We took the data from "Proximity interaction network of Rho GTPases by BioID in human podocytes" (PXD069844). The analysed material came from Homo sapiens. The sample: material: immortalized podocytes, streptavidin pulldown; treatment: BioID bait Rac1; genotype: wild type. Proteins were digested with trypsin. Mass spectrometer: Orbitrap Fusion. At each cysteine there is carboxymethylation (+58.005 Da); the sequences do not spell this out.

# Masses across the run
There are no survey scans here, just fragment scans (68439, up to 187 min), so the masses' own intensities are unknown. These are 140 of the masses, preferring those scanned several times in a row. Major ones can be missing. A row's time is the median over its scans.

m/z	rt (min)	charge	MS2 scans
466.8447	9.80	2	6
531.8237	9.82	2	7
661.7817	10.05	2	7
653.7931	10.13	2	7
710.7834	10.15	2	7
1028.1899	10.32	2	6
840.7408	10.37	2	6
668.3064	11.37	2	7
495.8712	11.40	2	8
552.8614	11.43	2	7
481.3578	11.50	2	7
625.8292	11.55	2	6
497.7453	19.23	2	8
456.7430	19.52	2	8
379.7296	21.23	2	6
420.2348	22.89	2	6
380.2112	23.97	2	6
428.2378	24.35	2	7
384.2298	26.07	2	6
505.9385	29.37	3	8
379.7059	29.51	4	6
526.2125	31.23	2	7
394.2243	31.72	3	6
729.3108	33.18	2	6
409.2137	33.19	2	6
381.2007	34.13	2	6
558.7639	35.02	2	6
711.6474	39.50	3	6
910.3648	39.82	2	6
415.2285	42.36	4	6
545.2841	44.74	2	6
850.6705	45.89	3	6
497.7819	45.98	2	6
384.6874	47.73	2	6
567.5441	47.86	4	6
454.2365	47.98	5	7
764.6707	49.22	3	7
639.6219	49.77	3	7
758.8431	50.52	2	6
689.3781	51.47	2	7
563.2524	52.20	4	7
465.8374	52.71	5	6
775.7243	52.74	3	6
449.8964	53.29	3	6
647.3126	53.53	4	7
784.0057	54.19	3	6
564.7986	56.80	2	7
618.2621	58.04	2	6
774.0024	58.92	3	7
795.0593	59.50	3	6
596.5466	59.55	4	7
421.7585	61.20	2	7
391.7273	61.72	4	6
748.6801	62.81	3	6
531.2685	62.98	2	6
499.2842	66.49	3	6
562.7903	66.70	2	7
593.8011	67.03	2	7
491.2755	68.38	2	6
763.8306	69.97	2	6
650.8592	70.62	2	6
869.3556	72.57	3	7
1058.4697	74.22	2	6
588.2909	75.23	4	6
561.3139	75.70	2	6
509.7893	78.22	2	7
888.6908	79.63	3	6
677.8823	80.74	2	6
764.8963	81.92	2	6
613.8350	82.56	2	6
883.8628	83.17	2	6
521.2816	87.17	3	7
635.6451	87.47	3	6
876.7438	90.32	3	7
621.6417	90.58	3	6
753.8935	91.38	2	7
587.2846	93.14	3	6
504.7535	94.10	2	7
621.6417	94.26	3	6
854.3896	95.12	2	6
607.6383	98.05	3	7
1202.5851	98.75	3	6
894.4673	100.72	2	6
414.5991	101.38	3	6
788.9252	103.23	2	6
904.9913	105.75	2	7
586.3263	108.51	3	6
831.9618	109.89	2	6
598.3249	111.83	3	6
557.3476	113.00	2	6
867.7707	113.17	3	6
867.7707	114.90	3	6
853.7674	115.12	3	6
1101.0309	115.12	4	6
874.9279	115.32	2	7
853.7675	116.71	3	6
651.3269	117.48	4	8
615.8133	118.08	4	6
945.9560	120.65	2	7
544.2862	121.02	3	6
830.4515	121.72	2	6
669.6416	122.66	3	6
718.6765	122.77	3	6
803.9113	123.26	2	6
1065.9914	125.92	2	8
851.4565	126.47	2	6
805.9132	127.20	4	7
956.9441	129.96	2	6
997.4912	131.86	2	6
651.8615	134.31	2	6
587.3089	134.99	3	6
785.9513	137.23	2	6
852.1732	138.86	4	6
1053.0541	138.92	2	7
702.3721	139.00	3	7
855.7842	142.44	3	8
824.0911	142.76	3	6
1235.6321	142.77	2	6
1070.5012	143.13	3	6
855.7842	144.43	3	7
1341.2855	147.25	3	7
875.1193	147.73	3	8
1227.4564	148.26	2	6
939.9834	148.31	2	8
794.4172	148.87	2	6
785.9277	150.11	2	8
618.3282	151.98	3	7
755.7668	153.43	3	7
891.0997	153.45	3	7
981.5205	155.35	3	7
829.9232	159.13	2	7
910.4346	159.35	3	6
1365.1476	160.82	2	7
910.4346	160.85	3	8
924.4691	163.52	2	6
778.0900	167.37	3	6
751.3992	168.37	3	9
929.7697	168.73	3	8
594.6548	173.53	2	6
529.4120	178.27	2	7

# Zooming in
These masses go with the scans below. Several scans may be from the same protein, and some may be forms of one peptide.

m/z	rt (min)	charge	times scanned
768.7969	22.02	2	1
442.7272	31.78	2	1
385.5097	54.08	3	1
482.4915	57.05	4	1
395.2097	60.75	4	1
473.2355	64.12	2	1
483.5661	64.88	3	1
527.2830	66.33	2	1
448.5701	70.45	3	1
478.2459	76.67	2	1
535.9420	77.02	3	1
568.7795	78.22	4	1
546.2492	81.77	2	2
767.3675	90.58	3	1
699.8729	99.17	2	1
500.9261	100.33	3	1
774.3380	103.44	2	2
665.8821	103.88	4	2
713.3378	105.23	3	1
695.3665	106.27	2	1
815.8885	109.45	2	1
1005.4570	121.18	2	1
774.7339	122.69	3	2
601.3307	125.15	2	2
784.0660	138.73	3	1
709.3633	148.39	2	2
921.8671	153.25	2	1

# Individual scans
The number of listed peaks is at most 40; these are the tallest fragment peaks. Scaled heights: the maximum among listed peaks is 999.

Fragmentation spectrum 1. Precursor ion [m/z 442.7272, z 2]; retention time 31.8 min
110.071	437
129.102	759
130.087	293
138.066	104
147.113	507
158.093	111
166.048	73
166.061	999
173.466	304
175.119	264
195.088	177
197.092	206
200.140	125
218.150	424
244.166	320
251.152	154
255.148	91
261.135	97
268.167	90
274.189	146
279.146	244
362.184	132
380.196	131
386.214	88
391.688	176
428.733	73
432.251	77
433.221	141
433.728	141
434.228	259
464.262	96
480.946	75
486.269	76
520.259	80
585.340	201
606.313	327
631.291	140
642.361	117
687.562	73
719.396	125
Assigned peaks: [(147.11, "y1"), (218.15, "y2"), (434.23, "y4"), (606.31, "y6"), (719.40, "y7"), (166.06, "b1"), (279.15, "b2"), (380.20, "b3"), (129.10, "y1-H2O"), (130.09, "y1-NH3"), (200.14, "y2-H2O"), (261.14, "b2-H2O"), (362.18, "b3-H2O"), (433.22, "b4-H2O"), (520.26, "b5-H2O"), (138.07, "a1"), (251.15, "a2"), (433.73, "p-H2O++"), (110.07, "imm. H")]
Assignment: (+27.99)-HLTASEAK - 0.90

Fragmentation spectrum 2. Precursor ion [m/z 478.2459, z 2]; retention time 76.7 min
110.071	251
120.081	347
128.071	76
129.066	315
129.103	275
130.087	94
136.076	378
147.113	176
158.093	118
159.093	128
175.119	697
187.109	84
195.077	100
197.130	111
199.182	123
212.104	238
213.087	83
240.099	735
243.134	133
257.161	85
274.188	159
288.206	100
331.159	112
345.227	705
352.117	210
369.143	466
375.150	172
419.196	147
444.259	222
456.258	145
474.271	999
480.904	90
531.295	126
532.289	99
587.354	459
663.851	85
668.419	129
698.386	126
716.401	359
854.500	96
Assigned peaks: [(175.12, "y1"), (274.19, "y2"), (345.23, "y3"), (474.27, "y4"), (587.35, "y5"), (716.40, "y6"), (240.10, "b2"), (369.14, "b3"), (158.09, "y1-NH3"), (257.16, "y2-NH3"), (456.26, "y4-H2O"), (698.39, "y6-H2O"), (352.12, "b3-NH3"), (212.10, "a2"), (243.13, "EL internal")]
Assignment: (-17.03)-QQELEAVR - 0.99

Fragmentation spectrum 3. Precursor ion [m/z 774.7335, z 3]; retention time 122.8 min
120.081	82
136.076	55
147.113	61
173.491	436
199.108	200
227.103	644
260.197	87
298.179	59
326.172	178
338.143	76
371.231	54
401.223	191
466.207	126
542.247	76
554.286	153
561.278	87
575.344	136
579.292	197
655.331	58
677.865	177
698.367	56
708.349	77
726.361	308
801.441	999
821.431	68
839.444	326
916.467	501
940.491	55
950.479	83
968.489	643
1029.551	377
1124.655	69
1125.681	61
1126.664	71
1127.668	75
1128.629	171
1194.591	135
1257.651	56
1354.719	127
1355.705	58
Assigned peaks: [(147.11, "y1"), (260.20, "y2"), (575.34, "y5"), (801.44, "y7"), (401.22, "y7++"), (916.47, "y8"), (1029.55, "y9"), (1128.63, "y10"), (1354.72, "y12"), (677.87, "y12++"), (466.21, "b4"), (579.29, "b5"), (726.36, "b6"), (839.44, "b7"), (968.49, "b8"), (1194.59, "b10"), (371.23, "y3-H2O"), (561.28, "b5-H2O"), (708.35, "b6-H2O"), (821.43, "b7-H2O"), (950.48, "b8-H2O"), (698.37, "a6"), (940.49, "a8"), (199.11, "EP-CO internal"), (227.10, "EP internal"), (326.17, "PEV internal"), (542.25, "PESVE internal"), (554.29, "PEVLD internal"), (655.33, "PESVEL internal"), (120.08, "imm. F")]
Assignment: EAHQLFLEPEVLDPESVELK - 0.99

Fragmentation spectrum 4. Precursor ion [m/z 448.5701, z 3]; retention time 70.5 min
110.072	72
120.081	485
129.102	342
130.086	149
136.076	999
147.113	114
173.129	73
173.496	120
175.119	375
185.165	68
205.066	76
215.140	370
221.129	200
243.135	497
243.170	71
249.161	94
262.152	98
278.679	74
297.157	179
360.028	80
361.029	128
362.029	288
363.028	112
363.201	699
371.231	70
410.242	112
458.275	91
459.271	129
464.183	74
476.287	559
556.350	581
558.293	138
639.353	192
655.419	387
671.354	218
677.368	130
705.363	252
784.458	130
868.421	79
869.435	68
Assigned peaks: [(175.12, "y1"), (262.15, "y2"), (363.20, "y3"), (476.29, "y4"), (639.35, "y5"), (558.29, "b6"), (705.36, "b7"), (868.42, "b8"), (458.28, "y4-H2O"), (677.37, "a7"), (215.14, "IT internal"), (120.08, "imm. F"), (136.08, "imm. Y")]
Assignment: KLDSGGFYITSR - 0.99

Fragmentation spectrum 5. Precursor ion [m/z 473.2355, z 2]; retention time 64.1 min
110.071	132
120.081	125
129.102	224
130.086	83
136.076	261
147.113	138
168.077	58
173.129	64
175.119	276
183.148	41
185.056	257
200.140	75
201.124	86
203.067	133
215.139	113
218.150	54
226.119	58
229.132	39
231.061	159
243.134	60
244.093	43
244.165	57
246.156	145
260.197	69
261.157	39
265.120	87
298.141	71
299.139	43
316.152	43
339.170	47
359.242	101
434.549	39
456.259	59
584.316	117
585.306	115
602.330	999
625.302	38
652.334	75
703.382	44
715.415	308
Assigned peaks: [(175.12, "y1"), (246.16, "y2"), (359.24, "y3"), (602.33, "y5"), (715.42, "y6"), (231.06, "b2"), (229.13, "y2-NH3"), (456.26, "y4-NH3"), (584.32, "y5-H2O"), (585.31, "y5-NH3"), (203.07, "a2"), (316.15, "a3"), (215.14, "IE-CO internal"), (243.13, "IE internal"), (244.09, "EN internal")]
Assignment: DDIENIAR - 0.99

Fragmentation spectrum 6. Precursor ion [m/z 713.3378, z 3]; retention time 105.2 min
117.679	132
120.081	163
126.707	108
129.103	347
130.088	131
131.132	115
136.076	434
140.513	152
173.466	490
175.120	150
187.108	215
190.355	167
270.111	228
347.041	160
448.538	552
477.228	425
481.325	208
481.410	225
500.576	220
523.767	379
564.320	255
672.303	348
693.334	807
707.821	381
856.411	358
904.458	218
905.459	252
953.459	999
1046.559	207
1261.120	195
Assigned peaks: [(175.12, "y1"), (693.33, "y6"), (856.41, "y7"), (953.46, "y8"), (477.23, "y8++"), (481.33, "b5-H2O"), (120.08, "imm. F"), (136.08, "imm. Y")]
Assignment: KLSVACFYGGTPYGGQFER - 0.60; alternatively other - 0.40

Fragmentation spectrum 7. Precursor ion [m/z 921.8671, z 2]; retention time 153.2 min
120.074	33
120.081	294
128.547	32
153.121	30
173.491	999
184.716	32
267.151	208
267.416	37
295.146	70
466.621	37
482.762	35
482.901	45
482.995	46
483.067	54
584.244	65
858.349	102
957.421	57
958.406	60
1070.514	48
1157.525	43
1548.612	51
Assigned peaks: [(584.24, "y4"), (858.35, "y6"), (957.42, "y7"), (1070.51, "y8"), (1157.53, "y9"), (1548.61, "y12"), (295.15, "b2"), (267.15, "a2"), (120.08, "imm. F")]
Assignment: FFDCDSLVCLCEFK - 0.90

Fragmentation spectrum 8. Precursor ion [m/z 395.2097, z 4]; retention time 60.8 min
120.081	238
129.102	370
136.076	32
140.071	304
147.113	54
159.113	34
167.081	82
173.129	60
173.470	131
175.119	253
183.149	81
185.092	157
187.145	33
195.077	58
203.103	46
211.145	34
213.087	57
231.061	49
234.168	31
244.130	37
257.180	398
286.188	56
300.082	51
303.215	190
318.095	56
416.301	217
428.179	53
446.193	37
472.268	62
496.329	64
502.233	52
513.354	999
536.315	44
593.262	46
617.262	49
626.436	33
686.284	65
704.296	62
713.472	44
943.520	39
Assigned peaks: [(175.12, "y1"), (303.22, "y2"), (416.30, "y3"), (513.35, "y4"), (257.18, "y4++"), (626.44, "y5"), (713.47, "y6"), (943.52, "y8"), (472.27, "y8++"), (536.32, "y9++"), (286.19, "y2-NH3"), (496.33, "y4-NH3"), (213.09, "b2-H2O"), (203.10, "a2"), (183.15, "LP-CO internal"), (211.15, "LP internal"), (231.06, "DD internal"), (244.13, "KD internal"), (300.08, "DDS-H2O internal"), (318.10, "DDS internal"), (446.19, "KDDS internal"), (120.08, "imm. F")]
Assignment: ETEFKDDSLPIKR - 0.99

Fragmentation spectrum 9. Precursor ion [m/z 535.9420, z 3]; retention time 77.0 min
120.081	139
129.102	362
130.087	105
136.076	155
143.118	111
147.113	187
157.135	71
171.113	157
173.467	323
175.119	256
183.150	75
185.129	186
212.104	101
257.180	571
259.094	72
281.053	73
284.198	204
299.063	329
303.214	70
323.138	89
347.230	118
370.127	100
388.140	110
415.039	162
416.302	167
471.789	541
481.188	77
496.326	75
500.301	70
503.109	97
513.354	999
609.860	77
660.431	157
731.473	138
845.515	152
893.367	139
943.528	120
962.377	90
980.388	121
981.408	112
Compared with scan 8, the neutral mass is about 27.99 Da heavier. Recurring here: scan 8's y1, y2, y3, y4, y4++ and y8.
Assigned peaks: [(175.12, "y1"), (303.21, "y2"), (416.30, "y3"), (513.35, "y4"), (257.18, "y4++"), (943.53, "y8"), (609.86, "y10++"), (259.09, "b2"), (388.14, "b3"), (893.37, "b7"), (980.39, "b8"), (496.33, "y4-NH3"), (370.13, "b3-H2O"), (962.38, "b8-H2O"), (120.08, "imm. F")]
Assignment: (+27.99)-ETEFKDDSLPIKR - 0.75; alternatively ET(+27.99)EFKDDSLPIKR - 0.10; alternatively other - 0.15

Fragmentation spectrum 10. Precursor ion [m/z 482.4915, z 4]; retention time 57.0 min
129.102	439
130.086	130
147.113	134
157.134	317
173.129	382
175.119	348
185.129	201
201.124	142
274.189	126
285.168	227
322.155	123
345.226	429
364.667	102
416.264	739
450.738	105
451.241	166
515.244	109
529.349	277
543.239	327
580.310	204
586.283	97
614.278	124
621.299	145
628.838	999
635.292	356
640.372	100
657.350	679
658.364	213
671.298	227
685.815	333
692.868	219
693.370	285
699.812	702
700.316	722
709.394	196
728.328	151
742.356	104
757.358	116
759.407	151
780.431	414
Assigned peaks: [(175.12, "y1"), (274.19, "y2"), (345.23, "y3"), (416.26, "y4"), (529.35, "y5"), (580.31, "y10++"), (628.84, "y11++"), (657.35, "y12++"), (692.87, "y13++"), (285.17, "b3"), (543.24, "b5"), (614.28, "b6"), (671.30, "b7"), (635.29, "b12++"), (699.81, "b13++"), (515.24, "a5"), (586.28, "a6"), (157.13, "LA-CO internal"), (185.13, "LA internal"), (728.33, "PSREEE internal"), (693.37, "y13++ isotope"), (700.32, "b13++ isotope")]
Assignment: GRAPCAGPSREEELAAVR - 0.99

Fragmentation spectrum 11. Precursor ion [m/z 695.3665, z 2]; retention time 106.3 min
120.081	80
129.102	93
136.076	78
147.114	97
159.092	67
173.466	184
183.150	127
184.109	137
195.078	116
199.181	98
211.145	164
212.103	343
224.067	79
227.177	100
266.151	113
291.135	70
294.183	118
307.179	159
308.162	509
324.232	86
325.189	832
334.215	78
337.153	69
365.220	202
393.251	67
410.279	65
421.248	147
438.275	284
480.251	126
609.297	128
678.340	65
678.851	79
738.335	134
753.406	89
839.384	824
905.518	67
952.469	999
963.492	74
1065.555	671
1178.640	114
Assigned peaks: [(147.11, "y1"), (294.18, "y2"), (365.22, "y3"), (480.25, "y4"), (609.30, "y5"), (738.34, "y6"), (839.38, "y7"), (952.47, "y8"), (1065.56, "y9"), (1178.64, "y10"), (212.10, "b2"), (325.19, "b3"), (438.28, "b4"), (129.10, "y1-H2O"), (195.08, "b2-NH3"), (307.18, "b3-H2O"), (308.16, "b3-NH3"), (421.25, "b4-NH3"), (184.11, "a2"), (410.28, "a4"), (183.15, "PL-CO internal"), (199.18, "LL-CO internal"), (211.15, "PL internal"), (227.18, "LL internal"), (324.23, "PLL internal"), (120.08, "imm. F")]
Assignment: NPLLITEEDAFK - 0.99

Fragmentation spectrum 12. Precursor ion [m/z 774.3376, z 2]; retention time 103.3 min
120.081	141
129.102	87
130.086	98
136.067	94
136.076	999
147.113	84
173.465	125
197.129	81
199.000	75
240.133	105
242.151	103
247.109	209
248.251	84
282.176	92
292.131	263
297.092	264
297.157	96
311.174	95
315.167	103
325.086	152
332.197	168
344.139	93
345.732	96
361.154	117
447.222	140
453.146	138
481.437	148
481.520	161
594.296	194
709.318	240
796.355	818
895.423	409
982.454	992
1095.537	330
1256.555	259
Assigned peaks: [(147.11, "y1"), (332.20, "y3"), (447.22, "y4"), (594.30, "y5"), (709.32, "y6"), (796.36, "y7"), (895.42, "y8"), (982.45, "y9"), (1095.54, "y10"), (1256.56, "y11"), (292.13, "b3"), (453.15, "b4"), (129.10, "y1-H2O"), (130.09, "y1-NH3"), (315.17, "y3-NH3"), (297.09, "YC-CO internal"), (325.09, "YC internal"), (120.08, "imm. F"), (136.08, "imm. Y")]
Assignment: GAYCLSVSDFDNAK - 0.99

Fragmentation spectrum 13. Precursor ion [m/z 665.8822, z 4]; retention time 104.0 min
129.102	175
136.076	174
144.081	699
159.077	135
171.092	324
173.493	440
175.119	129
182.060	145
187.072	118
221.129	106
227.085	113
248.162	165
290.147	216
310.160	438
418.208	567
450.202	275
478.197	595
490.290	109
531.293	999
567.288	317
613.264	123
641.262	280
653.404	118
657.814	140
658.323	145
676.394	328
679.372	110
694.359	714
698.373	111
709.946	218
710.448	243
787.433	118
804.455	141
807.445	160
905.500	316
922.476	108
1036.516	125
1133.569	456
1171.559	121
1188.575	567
Assigned peaks: [(248.16, "y2"), (490.29, "y4"), (676.39, "y6"), (804.46, "y7"), (905.50, "y8"), (807.45, "y13++"), (129.10, "y1-H2O"), (787.43, "y7-NH3"), (698.37, "y11-H2O++")]
Assignment: KPEKPLILQSLGPK(+226.08)TQSVEITK - 0.35; alternatively other - 0.65

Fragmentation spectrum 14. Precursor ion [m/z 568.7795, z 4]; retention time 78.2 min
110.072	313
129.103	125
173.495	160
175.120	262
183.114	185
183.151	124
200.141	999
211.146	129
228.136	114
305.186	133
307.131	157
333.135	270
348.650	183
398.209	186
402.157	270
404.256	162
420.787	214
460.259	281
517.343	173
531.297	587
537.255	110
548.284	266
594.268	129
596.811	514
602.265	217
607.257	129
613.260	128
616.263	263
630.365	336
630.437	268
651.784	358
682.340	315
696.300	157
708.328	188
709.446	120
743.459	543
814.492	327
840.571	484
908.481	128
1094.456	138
Assigned peaks: [(175.12, "y1"), (460.26, "y4"), (531.30, "y5"), (630.37, "y6"), (743.46, "y7"), (814.49, "y8"), (682.34, "y19+++"), (228.14, "b2"), (616.26, "b6"), (200.14, "a2"), (110.07, "imm. H")]
Assignment: NIDDGTSDRPYSHALVAGIDR - 0.90

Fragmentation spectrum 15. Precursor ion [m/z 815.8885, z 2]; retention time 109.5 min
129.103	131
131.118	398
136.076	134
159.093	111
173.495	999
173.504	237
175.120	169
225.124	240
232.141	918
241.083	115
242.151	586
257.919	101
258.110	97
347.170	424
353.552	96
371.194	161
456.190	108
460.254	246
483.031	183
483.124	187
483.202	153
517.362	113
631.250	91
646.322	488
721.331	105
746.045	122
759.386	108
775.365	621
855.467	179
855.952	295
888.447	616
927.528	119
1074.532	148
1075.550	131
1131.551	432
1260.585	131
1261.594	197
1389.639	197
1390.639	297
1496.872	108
Assigned peaks: [(175.12, "y1"), (232.14, "y2"), (347.17, "y3"), (460.25, "y4"), (646.32, "y6"), (775.37, "y7"), (888.45, "y8"), (1074.53, "y9"), (1131.55, "y10"), (1260.59, "y11"), (1389.64, "y12"), (242.15, "b2"), (371.19, "b3"), (225.12, "b2-NH3"), (258.11, "QE internal"), (159.09, "imm. W"), (1261.59, "y11 isotope"), (1390.64, "y12 isotope")]
Assignment: LQEEGWLEGELN(+0.98)GR - 0.99

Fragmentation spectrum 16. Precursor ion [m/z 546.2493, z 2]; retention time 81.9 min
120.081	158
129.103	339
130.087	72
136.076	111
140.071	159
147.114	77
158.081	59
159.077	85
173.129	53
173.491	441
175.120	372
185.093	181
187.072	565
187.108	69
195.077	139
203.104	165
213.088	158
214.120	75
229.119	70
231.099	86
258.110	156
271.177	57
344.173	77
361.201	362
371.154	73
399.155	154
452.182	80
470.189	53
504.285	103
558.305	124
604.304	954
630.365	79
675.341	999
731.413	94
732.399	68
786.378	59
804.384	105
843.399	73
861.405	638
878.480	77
Assigned peaks: [(175.12, "y1"), (361.20, "y2"), (604.30, "y4"), (675.34, "y5"), (804.38, "y6"), (861.41, "y7"), (231.10, "b2"), (344.17, "y2-NH3"), (786.38, "y6-H2O"), (843.40, "y7-H2O"), (213.09, "b2-H2O"), (399.16, "b4-H2O"), (470.19, "b5-H2O"), (203.10, "a2"), (159.08, "TG internal"), (187.07, "GE internal"), (258.11, "GEA internal")]
Assignment: ETGEAGWWR - 0.99

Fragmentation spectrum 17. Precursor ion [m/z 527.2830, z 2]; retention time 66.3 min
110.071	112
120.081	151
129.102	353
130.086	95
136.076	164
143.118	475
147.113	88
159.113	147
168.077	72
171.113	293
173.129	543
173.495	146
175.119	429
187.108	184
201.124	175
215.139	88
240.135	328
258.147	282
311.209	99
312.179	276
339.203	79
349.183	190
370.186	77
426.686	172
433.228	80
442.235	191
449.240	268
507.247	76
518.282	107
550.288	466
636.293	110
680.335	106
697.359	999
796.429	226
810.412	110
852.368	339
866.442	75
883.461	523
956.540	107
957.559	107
Assigned peaks: [(175.12, "y1"), (312.18, "y2"), (449.24, "y3"), (550.29, "y4"), (697.36, "y5"), (349.18, "y5++"), (796.43, "y6"), (883.46, "y7"), (442.24, "y7++"), (171.11, "b2"), (258.15, "b3"), (680.34, "y5-NH3"), (866.44, "y7-NH3"), (433.23, "y7-H2O++"), (240.14, "b3-H2O"), (339.20, "b4-H2O"), (143.12, "a2"), (518.28, "p-H2O++"), (159.11, "SV-CO internal"), (173.13, "LS-CO internal"), (187.11, "SV internal"), (201.12, "LS internal"), (110.07, "imm. H"), (120.08, "imm. F")]
Assignment: GLSVFTHHR - 0.99

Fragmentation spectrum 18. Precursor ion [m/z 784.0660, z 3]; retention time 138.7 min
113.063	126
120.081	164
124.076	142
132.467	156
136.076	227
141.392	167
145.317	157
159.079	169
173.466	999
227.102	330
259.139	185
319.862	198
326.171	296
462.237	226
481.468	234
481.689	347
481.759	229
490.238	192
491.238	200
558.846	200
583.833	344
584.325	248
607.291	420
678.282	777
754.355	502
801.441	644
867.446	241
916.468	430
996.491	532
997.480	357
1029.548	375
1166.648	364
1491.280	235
Assigned peaks: -
Assignment: unknown

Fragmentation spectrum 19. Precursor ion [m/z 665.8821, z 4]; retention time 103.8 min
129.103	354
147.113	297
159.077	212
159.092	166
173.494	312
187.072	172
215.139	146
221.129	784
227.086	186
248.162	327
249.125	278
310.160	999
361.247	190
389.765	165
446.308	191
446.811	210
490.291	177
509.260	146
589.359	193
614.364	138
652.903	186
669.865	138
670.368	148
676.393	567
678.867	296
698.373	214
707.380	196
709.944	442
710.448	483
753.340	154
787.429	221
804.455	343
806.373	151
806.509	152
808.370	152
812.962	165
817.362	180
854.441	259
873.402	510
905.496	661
Assigned peaks: [(147.11, "y1"), (248.16, "y2"), (361.25, "y3"), (490.29, "y4"), (589.36, "y5"), (676.39, "y6"), (804.46, "y7"), (905.50, "y8"), (678.87, "y10++"), (707.38, "y11++"), (806.51, "b7"), (652.90, "b12++"), (129.10, "y1-H2O"), (787.43, "y7-NH3"), (669.87, "y10-H2O++"), (698.37, "y11-H2O++"), (509.26, "GPK(+226.08) internal"), (670.37, "y10-H2O++ isotope")]
Assignment: KPEKPLILQSLGPK(+226.08)TQSVEITK - 0.90

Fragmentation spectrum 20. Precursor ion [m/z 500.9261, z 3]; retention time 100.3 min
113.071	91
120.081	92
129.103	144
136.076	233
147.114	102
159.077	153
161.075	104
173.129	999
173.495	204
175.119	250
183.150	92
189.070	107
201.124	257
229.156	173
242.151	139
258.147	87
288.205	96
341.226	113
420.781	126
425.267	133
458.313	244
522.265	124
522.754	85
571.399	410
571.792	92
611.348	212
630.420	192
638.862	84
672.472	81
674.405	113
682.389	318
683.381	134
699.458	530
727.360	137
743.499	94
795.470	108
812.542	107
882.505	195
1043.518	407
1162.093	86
Assigned peaks: [(175.12, "y1"), (288.21, "y2"), (425.27, "y3"), (611.35, "y4"), (682.39, "y5"), (795.47, "y6"), (882.51, "y7"), (1043.52, "y8"), (522.27, "y8++"), (571.79, "y9++"), (201.12, "b2"), (173.13, "a2"), (159.08, "SA internal"), (258.15, "VSA internal")]
Assignment: TVSAVCSLAWHIR - 0.99

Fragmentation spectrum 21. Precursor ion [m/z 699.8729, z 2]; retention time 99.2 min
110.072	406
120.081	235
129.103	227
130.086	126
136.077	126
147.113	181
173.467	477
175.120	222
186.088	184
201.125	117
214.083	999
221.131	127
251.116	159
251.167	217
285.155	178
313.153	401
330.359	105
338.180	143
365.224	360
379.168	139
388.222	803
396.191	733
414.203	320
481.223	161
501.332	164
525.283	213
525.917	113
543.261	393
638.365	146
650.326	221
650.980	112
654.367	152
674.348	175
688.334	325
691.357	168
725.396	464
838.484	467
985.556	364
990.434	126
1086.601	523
Assigned peaks: [(147.11, "y1"), (388.22, "y4"), (525.28, "y5"), (638.37, "y6"), (725.40, "y7"), (838.48, "y8"), (985.56, "y9"), (1086.60, "y10"), (214.08, "b2"), (313.15, "b3"), (414.20, "b4"), (674.35, "b6"), (129.10, "y1-H2O"), (130.09, "y1-NH3"), (396.19, "b4-H2O"), (543.26, "b5-H2O"), (186.09, "a2"), (285.16, "a3"), (691.36, "p-NH3++"), (201.13, "VT internal"), (110.07, "imm. H"), (120.08, "imm. F")]
Assignment: (+27.99)-GQVTFLSIHPSGK - 0.90

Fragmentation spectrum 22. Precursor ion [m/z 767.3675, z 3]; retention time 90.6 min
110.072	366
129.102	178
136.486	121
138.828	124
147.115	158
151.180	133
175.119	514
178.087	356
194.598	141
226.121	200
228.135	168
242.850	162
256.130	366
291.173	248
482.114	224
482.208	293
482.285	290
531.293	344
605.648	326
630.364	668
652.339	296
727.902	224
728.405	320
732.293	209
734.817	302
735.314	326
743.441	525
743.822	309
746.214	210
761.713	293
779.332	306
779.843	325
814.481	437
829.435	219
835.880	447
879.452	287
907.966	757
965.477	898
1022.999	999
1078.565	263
Against scan 14, the neutral mass is about 27.99 Da heavier. Recurring here: that scan's y1, y5, y6 and y8. Moved by the same mass: that scan's b2 to 256.13.
Assigned peaks: [(175.12, "y1"), (531.29, "y5"), (630.36, "y6"), (743.44, "y7"), (814.48, "y8"), (727.90, "y13++"), (879.45, "y16++"), (907.97, "y17++"), (965.48, "y18++"), (1023.00, "y19++"), (256.13, "b2"), (743.82, "b13++"), (779.33, "b14++"), (835.88, "b15++"), (734.82, "b13-H2O++"), (735.31, "b13-NH3++"), (228.14, "a2"), (110.07, "imm. H"), (728.41, "y13++ isotope")]
Assignment: (+27.99)-NIDDGTSDRPYSHALVAGIDR - 0.75; alternatively other - 0.25

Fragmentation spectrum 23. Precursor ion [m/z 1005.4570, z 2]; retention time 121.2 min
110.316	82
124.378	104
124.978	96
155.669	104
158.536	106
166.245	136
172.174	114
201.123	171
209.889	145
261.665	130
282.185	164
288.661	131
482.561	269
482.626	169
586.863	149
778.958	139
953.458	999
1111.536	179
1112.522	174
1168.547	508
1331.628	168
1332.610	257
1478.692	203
Assigned peaks: [(953.46, "y8"), (1111.54, "y10"), (1168.55, "y11"), (1331.63, "y12"), (1478.69, "y13"), (201.12, "b2"), (282.19, "b3-H2O")]
Assignment: LSVACFYGGTPYGGQFER - 0.90

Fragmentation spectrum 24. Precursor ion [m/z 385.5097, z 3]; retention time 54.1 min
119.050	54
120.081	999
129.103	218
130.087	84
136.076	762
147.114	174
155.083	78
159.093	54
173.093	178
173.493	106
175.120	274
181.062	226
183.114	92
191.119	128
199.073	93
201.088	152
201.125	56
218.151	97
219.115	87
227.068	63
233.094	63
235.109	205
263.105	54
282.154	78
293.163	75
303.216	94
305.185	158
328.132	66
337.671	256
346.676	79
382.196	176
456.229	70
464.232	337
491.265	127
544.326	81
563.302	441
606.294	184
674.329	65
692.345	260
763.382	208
Assigned peaks: [(175.12, "y1"), (303.22, "y2"), (464.23, "y3"), (563.30, "y4"), (282.15, "y4++"), (692.35, "y5"), (346.68, "y5++"), (763.38, "y6"), (382.20, "y6++"), (674.33, "y5-H2O"), (337.67, "y5-H2O++"), (227.07, "b2-H2O"), (173.09, "AE-CO internal"), (191.12, "FA-CO internal"), (201.09, "AE internal"), (219.12, "FA internal"), (235.11, "DF-CO internal"), (263.11, "DF internal"), (120.08, "imm. F")]
Assignment: EDFAEVCKR - 0.99

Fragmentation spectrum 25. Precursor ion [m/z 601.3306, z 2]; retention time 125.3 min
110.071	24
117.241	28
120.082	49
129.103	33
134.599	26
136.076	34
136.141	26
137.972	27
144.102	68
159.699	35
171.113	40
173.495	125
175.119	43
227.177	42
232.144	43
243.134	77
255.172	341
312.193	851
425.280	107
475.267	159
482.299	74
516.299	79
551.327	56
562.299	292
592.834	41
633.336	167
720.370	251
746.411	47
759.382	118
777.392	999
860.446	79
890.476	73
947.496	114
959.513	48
Assigned peaks: [(175.12, "y1"), (232.14, "y2"), (475.27, "y5"), (562.30, "y6"), (633.34, "y7"), (720.37, "y8"), (777.39, "y9"), (890.48, "y10"), (947.50, "y11"), (255.17, "b2"), (312.19, "b3"), (425.28, "b4"), (482.30, "b5"), (759.38, "y9-H2O"), (551.33, "b6-H2O"), (227.18, "a2"), (171.11, "LG internal")]
Assignment: (+27.99)-LLGLGSASGSVGR - 0.90

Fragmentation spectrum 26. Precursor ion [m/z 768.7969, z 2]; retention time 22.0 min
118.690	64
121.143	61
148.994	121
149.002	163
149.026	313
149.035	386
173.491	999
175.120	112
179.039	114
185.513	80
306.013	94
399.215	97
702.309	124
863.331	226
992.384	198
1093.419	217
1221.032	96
Assigned peaks: [(175.12, "y1"), (399.22, "y3"), (863.33, "y7"), (992.38, "y8"), (1093.42, "y9")]
Assignment: AEDQTESSCESHR - 0.90

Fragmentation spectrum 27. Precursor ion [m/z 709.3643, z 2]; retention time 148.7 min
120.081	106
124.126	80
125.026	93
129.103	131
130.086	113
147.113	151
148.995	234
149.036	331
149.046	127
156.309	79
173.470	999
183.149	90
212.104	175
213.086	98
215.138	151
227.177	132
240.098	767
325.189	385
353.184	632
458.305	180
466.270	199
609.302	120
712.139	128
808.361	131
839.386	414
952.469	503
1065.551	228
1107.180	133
Assigned peaks: [(147.11, "y1"), (609.30, "y5"), (839.39, "y7"), (952.47, "y8"), (1065.55, "y9"), (240.10, "b2"), (353.18, "b3"), (466.27, "b4"), (129.10, "y1-H2O"), (130.09, "y1-NH3"), (212.10, "a2"), (325.19, "a3"), (215.14, "IT internal"), (227.18, "LL internal"), (120.08, "imm. F")]
Assignment: (+27.99)-NPLLITEEDAFK - 0.40; alternatively other - 0.60

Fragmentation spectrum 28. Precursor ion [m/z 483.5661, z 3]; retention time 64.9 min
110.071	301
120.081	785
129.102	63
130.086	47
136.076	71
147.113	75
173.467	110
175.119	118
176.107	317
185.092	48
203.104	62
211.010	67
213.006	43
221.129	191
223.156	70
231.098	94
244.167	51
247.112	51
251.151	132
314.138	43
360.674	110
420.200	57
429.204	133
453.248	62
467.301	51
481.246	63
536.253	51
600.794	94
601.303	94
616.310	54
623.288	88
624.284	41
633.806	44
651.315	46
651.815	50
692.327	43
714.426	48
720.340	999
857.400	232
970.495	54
Assigned peaks: [(175.12, "y1"), (536.25, "y4"), (623.29, "y5"), (720.34, "y6"), (360.67, "y6++"), (857.40, "y7"), (429.20, "y7++"), (970.50, "y8"), (600.79, "y10++"), (651.32, "y11++"), (420.20, "y7-H2O++"), (221.13, "a2"), (185.09, "PS internal"), (203.10, "TT internal"), (223.16, "IH-CO internal"), (231.10, "TE internal"), (251.15, "IH internal"), (481.25, "TEIH internal"), (110.07, "imm. H"), (120.08, "imm. F"), (651.82, "y11++ isotope")]
Assignment: FTTEIHPSCVTR - 0.99

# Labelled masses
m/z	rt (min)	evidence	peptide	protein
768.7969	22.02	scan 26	AEDQTESSCESHR	MMTAG2
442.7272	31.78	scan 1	(+27.99)-HLTASEAK	FEN1
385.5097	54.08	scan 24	EDFAEVCKR	MMTAG2
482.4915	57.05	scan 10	GRAPCAGPSREEELAAVR	MMTAG2
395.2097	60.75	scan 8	ETEFKDDSLPIKR	CD2AP
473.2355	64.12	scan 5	DDIENIAR	SMARCA5
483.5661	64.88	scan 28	FTTEIHPSCVTR	EPHA2
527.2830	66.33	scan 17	GLSVFTHHR	MMTAG2
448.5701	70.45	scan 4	KLDSGGFYITSR	SRC
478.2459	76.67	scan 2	(-17.03)-QQELEAVR	SWAP70
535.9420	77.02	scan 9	(+27.99)-ETEFKDDSLPIKR (site uncertain)	CD2AP
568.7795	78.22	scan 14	NIDDGTSDRPYSHALVAGIDR	RPL27
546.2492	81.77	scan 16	ETGEAGWWR	CD2AP
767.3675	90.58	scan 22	(+27.99)-NIDDGTSDRPYSHALVAGIDR (uncertain)	RPL27, if the peptide is right
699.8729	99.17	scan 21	(+27.99)-GQVTFLSIHPSGK	PAK1IP1
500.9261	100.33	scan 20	TVSAVCSLAWHIR	RSBN1L (or a close relative)
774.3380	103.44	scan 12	GAYCLSVSDFDNAK	SRC
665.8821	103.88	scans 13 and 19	KPEKPLILQSLGPK(+226.08)TQSVEITK	CD2AP
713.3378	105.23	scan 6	KLSVACFYGGTPYGGQFER (uncertain)	DDX21, if the peptide is right
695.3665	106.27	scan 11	NPLLITEEDAFK	SWAP70
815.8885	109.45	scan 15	LQEEGWLEGELN(+0.98)GR	CD2AP
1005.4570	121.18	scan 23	LSVACFYGGTPYGGQFER	DDX21
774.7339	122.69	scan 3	EAHQLFLEPEVLDPESVELK	FEN1
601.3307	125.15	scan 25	(+27.99)-LLGLGSASGSVGR	MMTAG2
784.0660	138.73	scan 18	unassigned	-
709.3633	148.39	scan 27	(+27.99)-NPLLITEEDAFK (only a guess)	SWAP70, if the peptide is right
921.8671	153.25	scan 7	FFDCDSLVCLCEFK	PAK1IP1

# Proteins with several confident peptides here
- Scans 1 and 3: 2 peptides of Flap endonuclease 1 (FEN1, P39748). These scans cover residues 193-200 and 278-297 of its 380 residues.
- Scans 2 and 11: 2 peptides of Switch-associated protein 70 (SWAP70, Q9UH65). These scans cover residues 106-117 and 352-359 of its 585 residues. Scan 27 may belong here too.
- Scans 4 and 12: 2 peptides of Proto-oncogene tyrosine-protein kinase Src (SRC, P12931). These scans cover residues 185-198 and 209-220 of its 536 residues.
- Scans 7 and 21: 2 peptides of p21-activated protein kinase-interacting protein 1 (PAK1IP1, Q9NWT1). These scans cover residues 124-136 and 229-242 of its 392 residues.
- Scans 8, 9, 15, 16 and 19: 4 peptides of CD2-associated protein (CD2AP, Q9Y5K6). These scans cover residues 32-45, 60-72, 240-261 and 302-310 of its 639 residues. Scan 13 may belong here too.
- Scans 10, 17, 24, 25 and 26: 5 peptides of Multiple myeloma tumor-associated protein 2 (MMTAG2, Q9BU76). These scans cover residues 54-71, 97-105, 118-130, 144-152 and 171-183 of its 263 residues.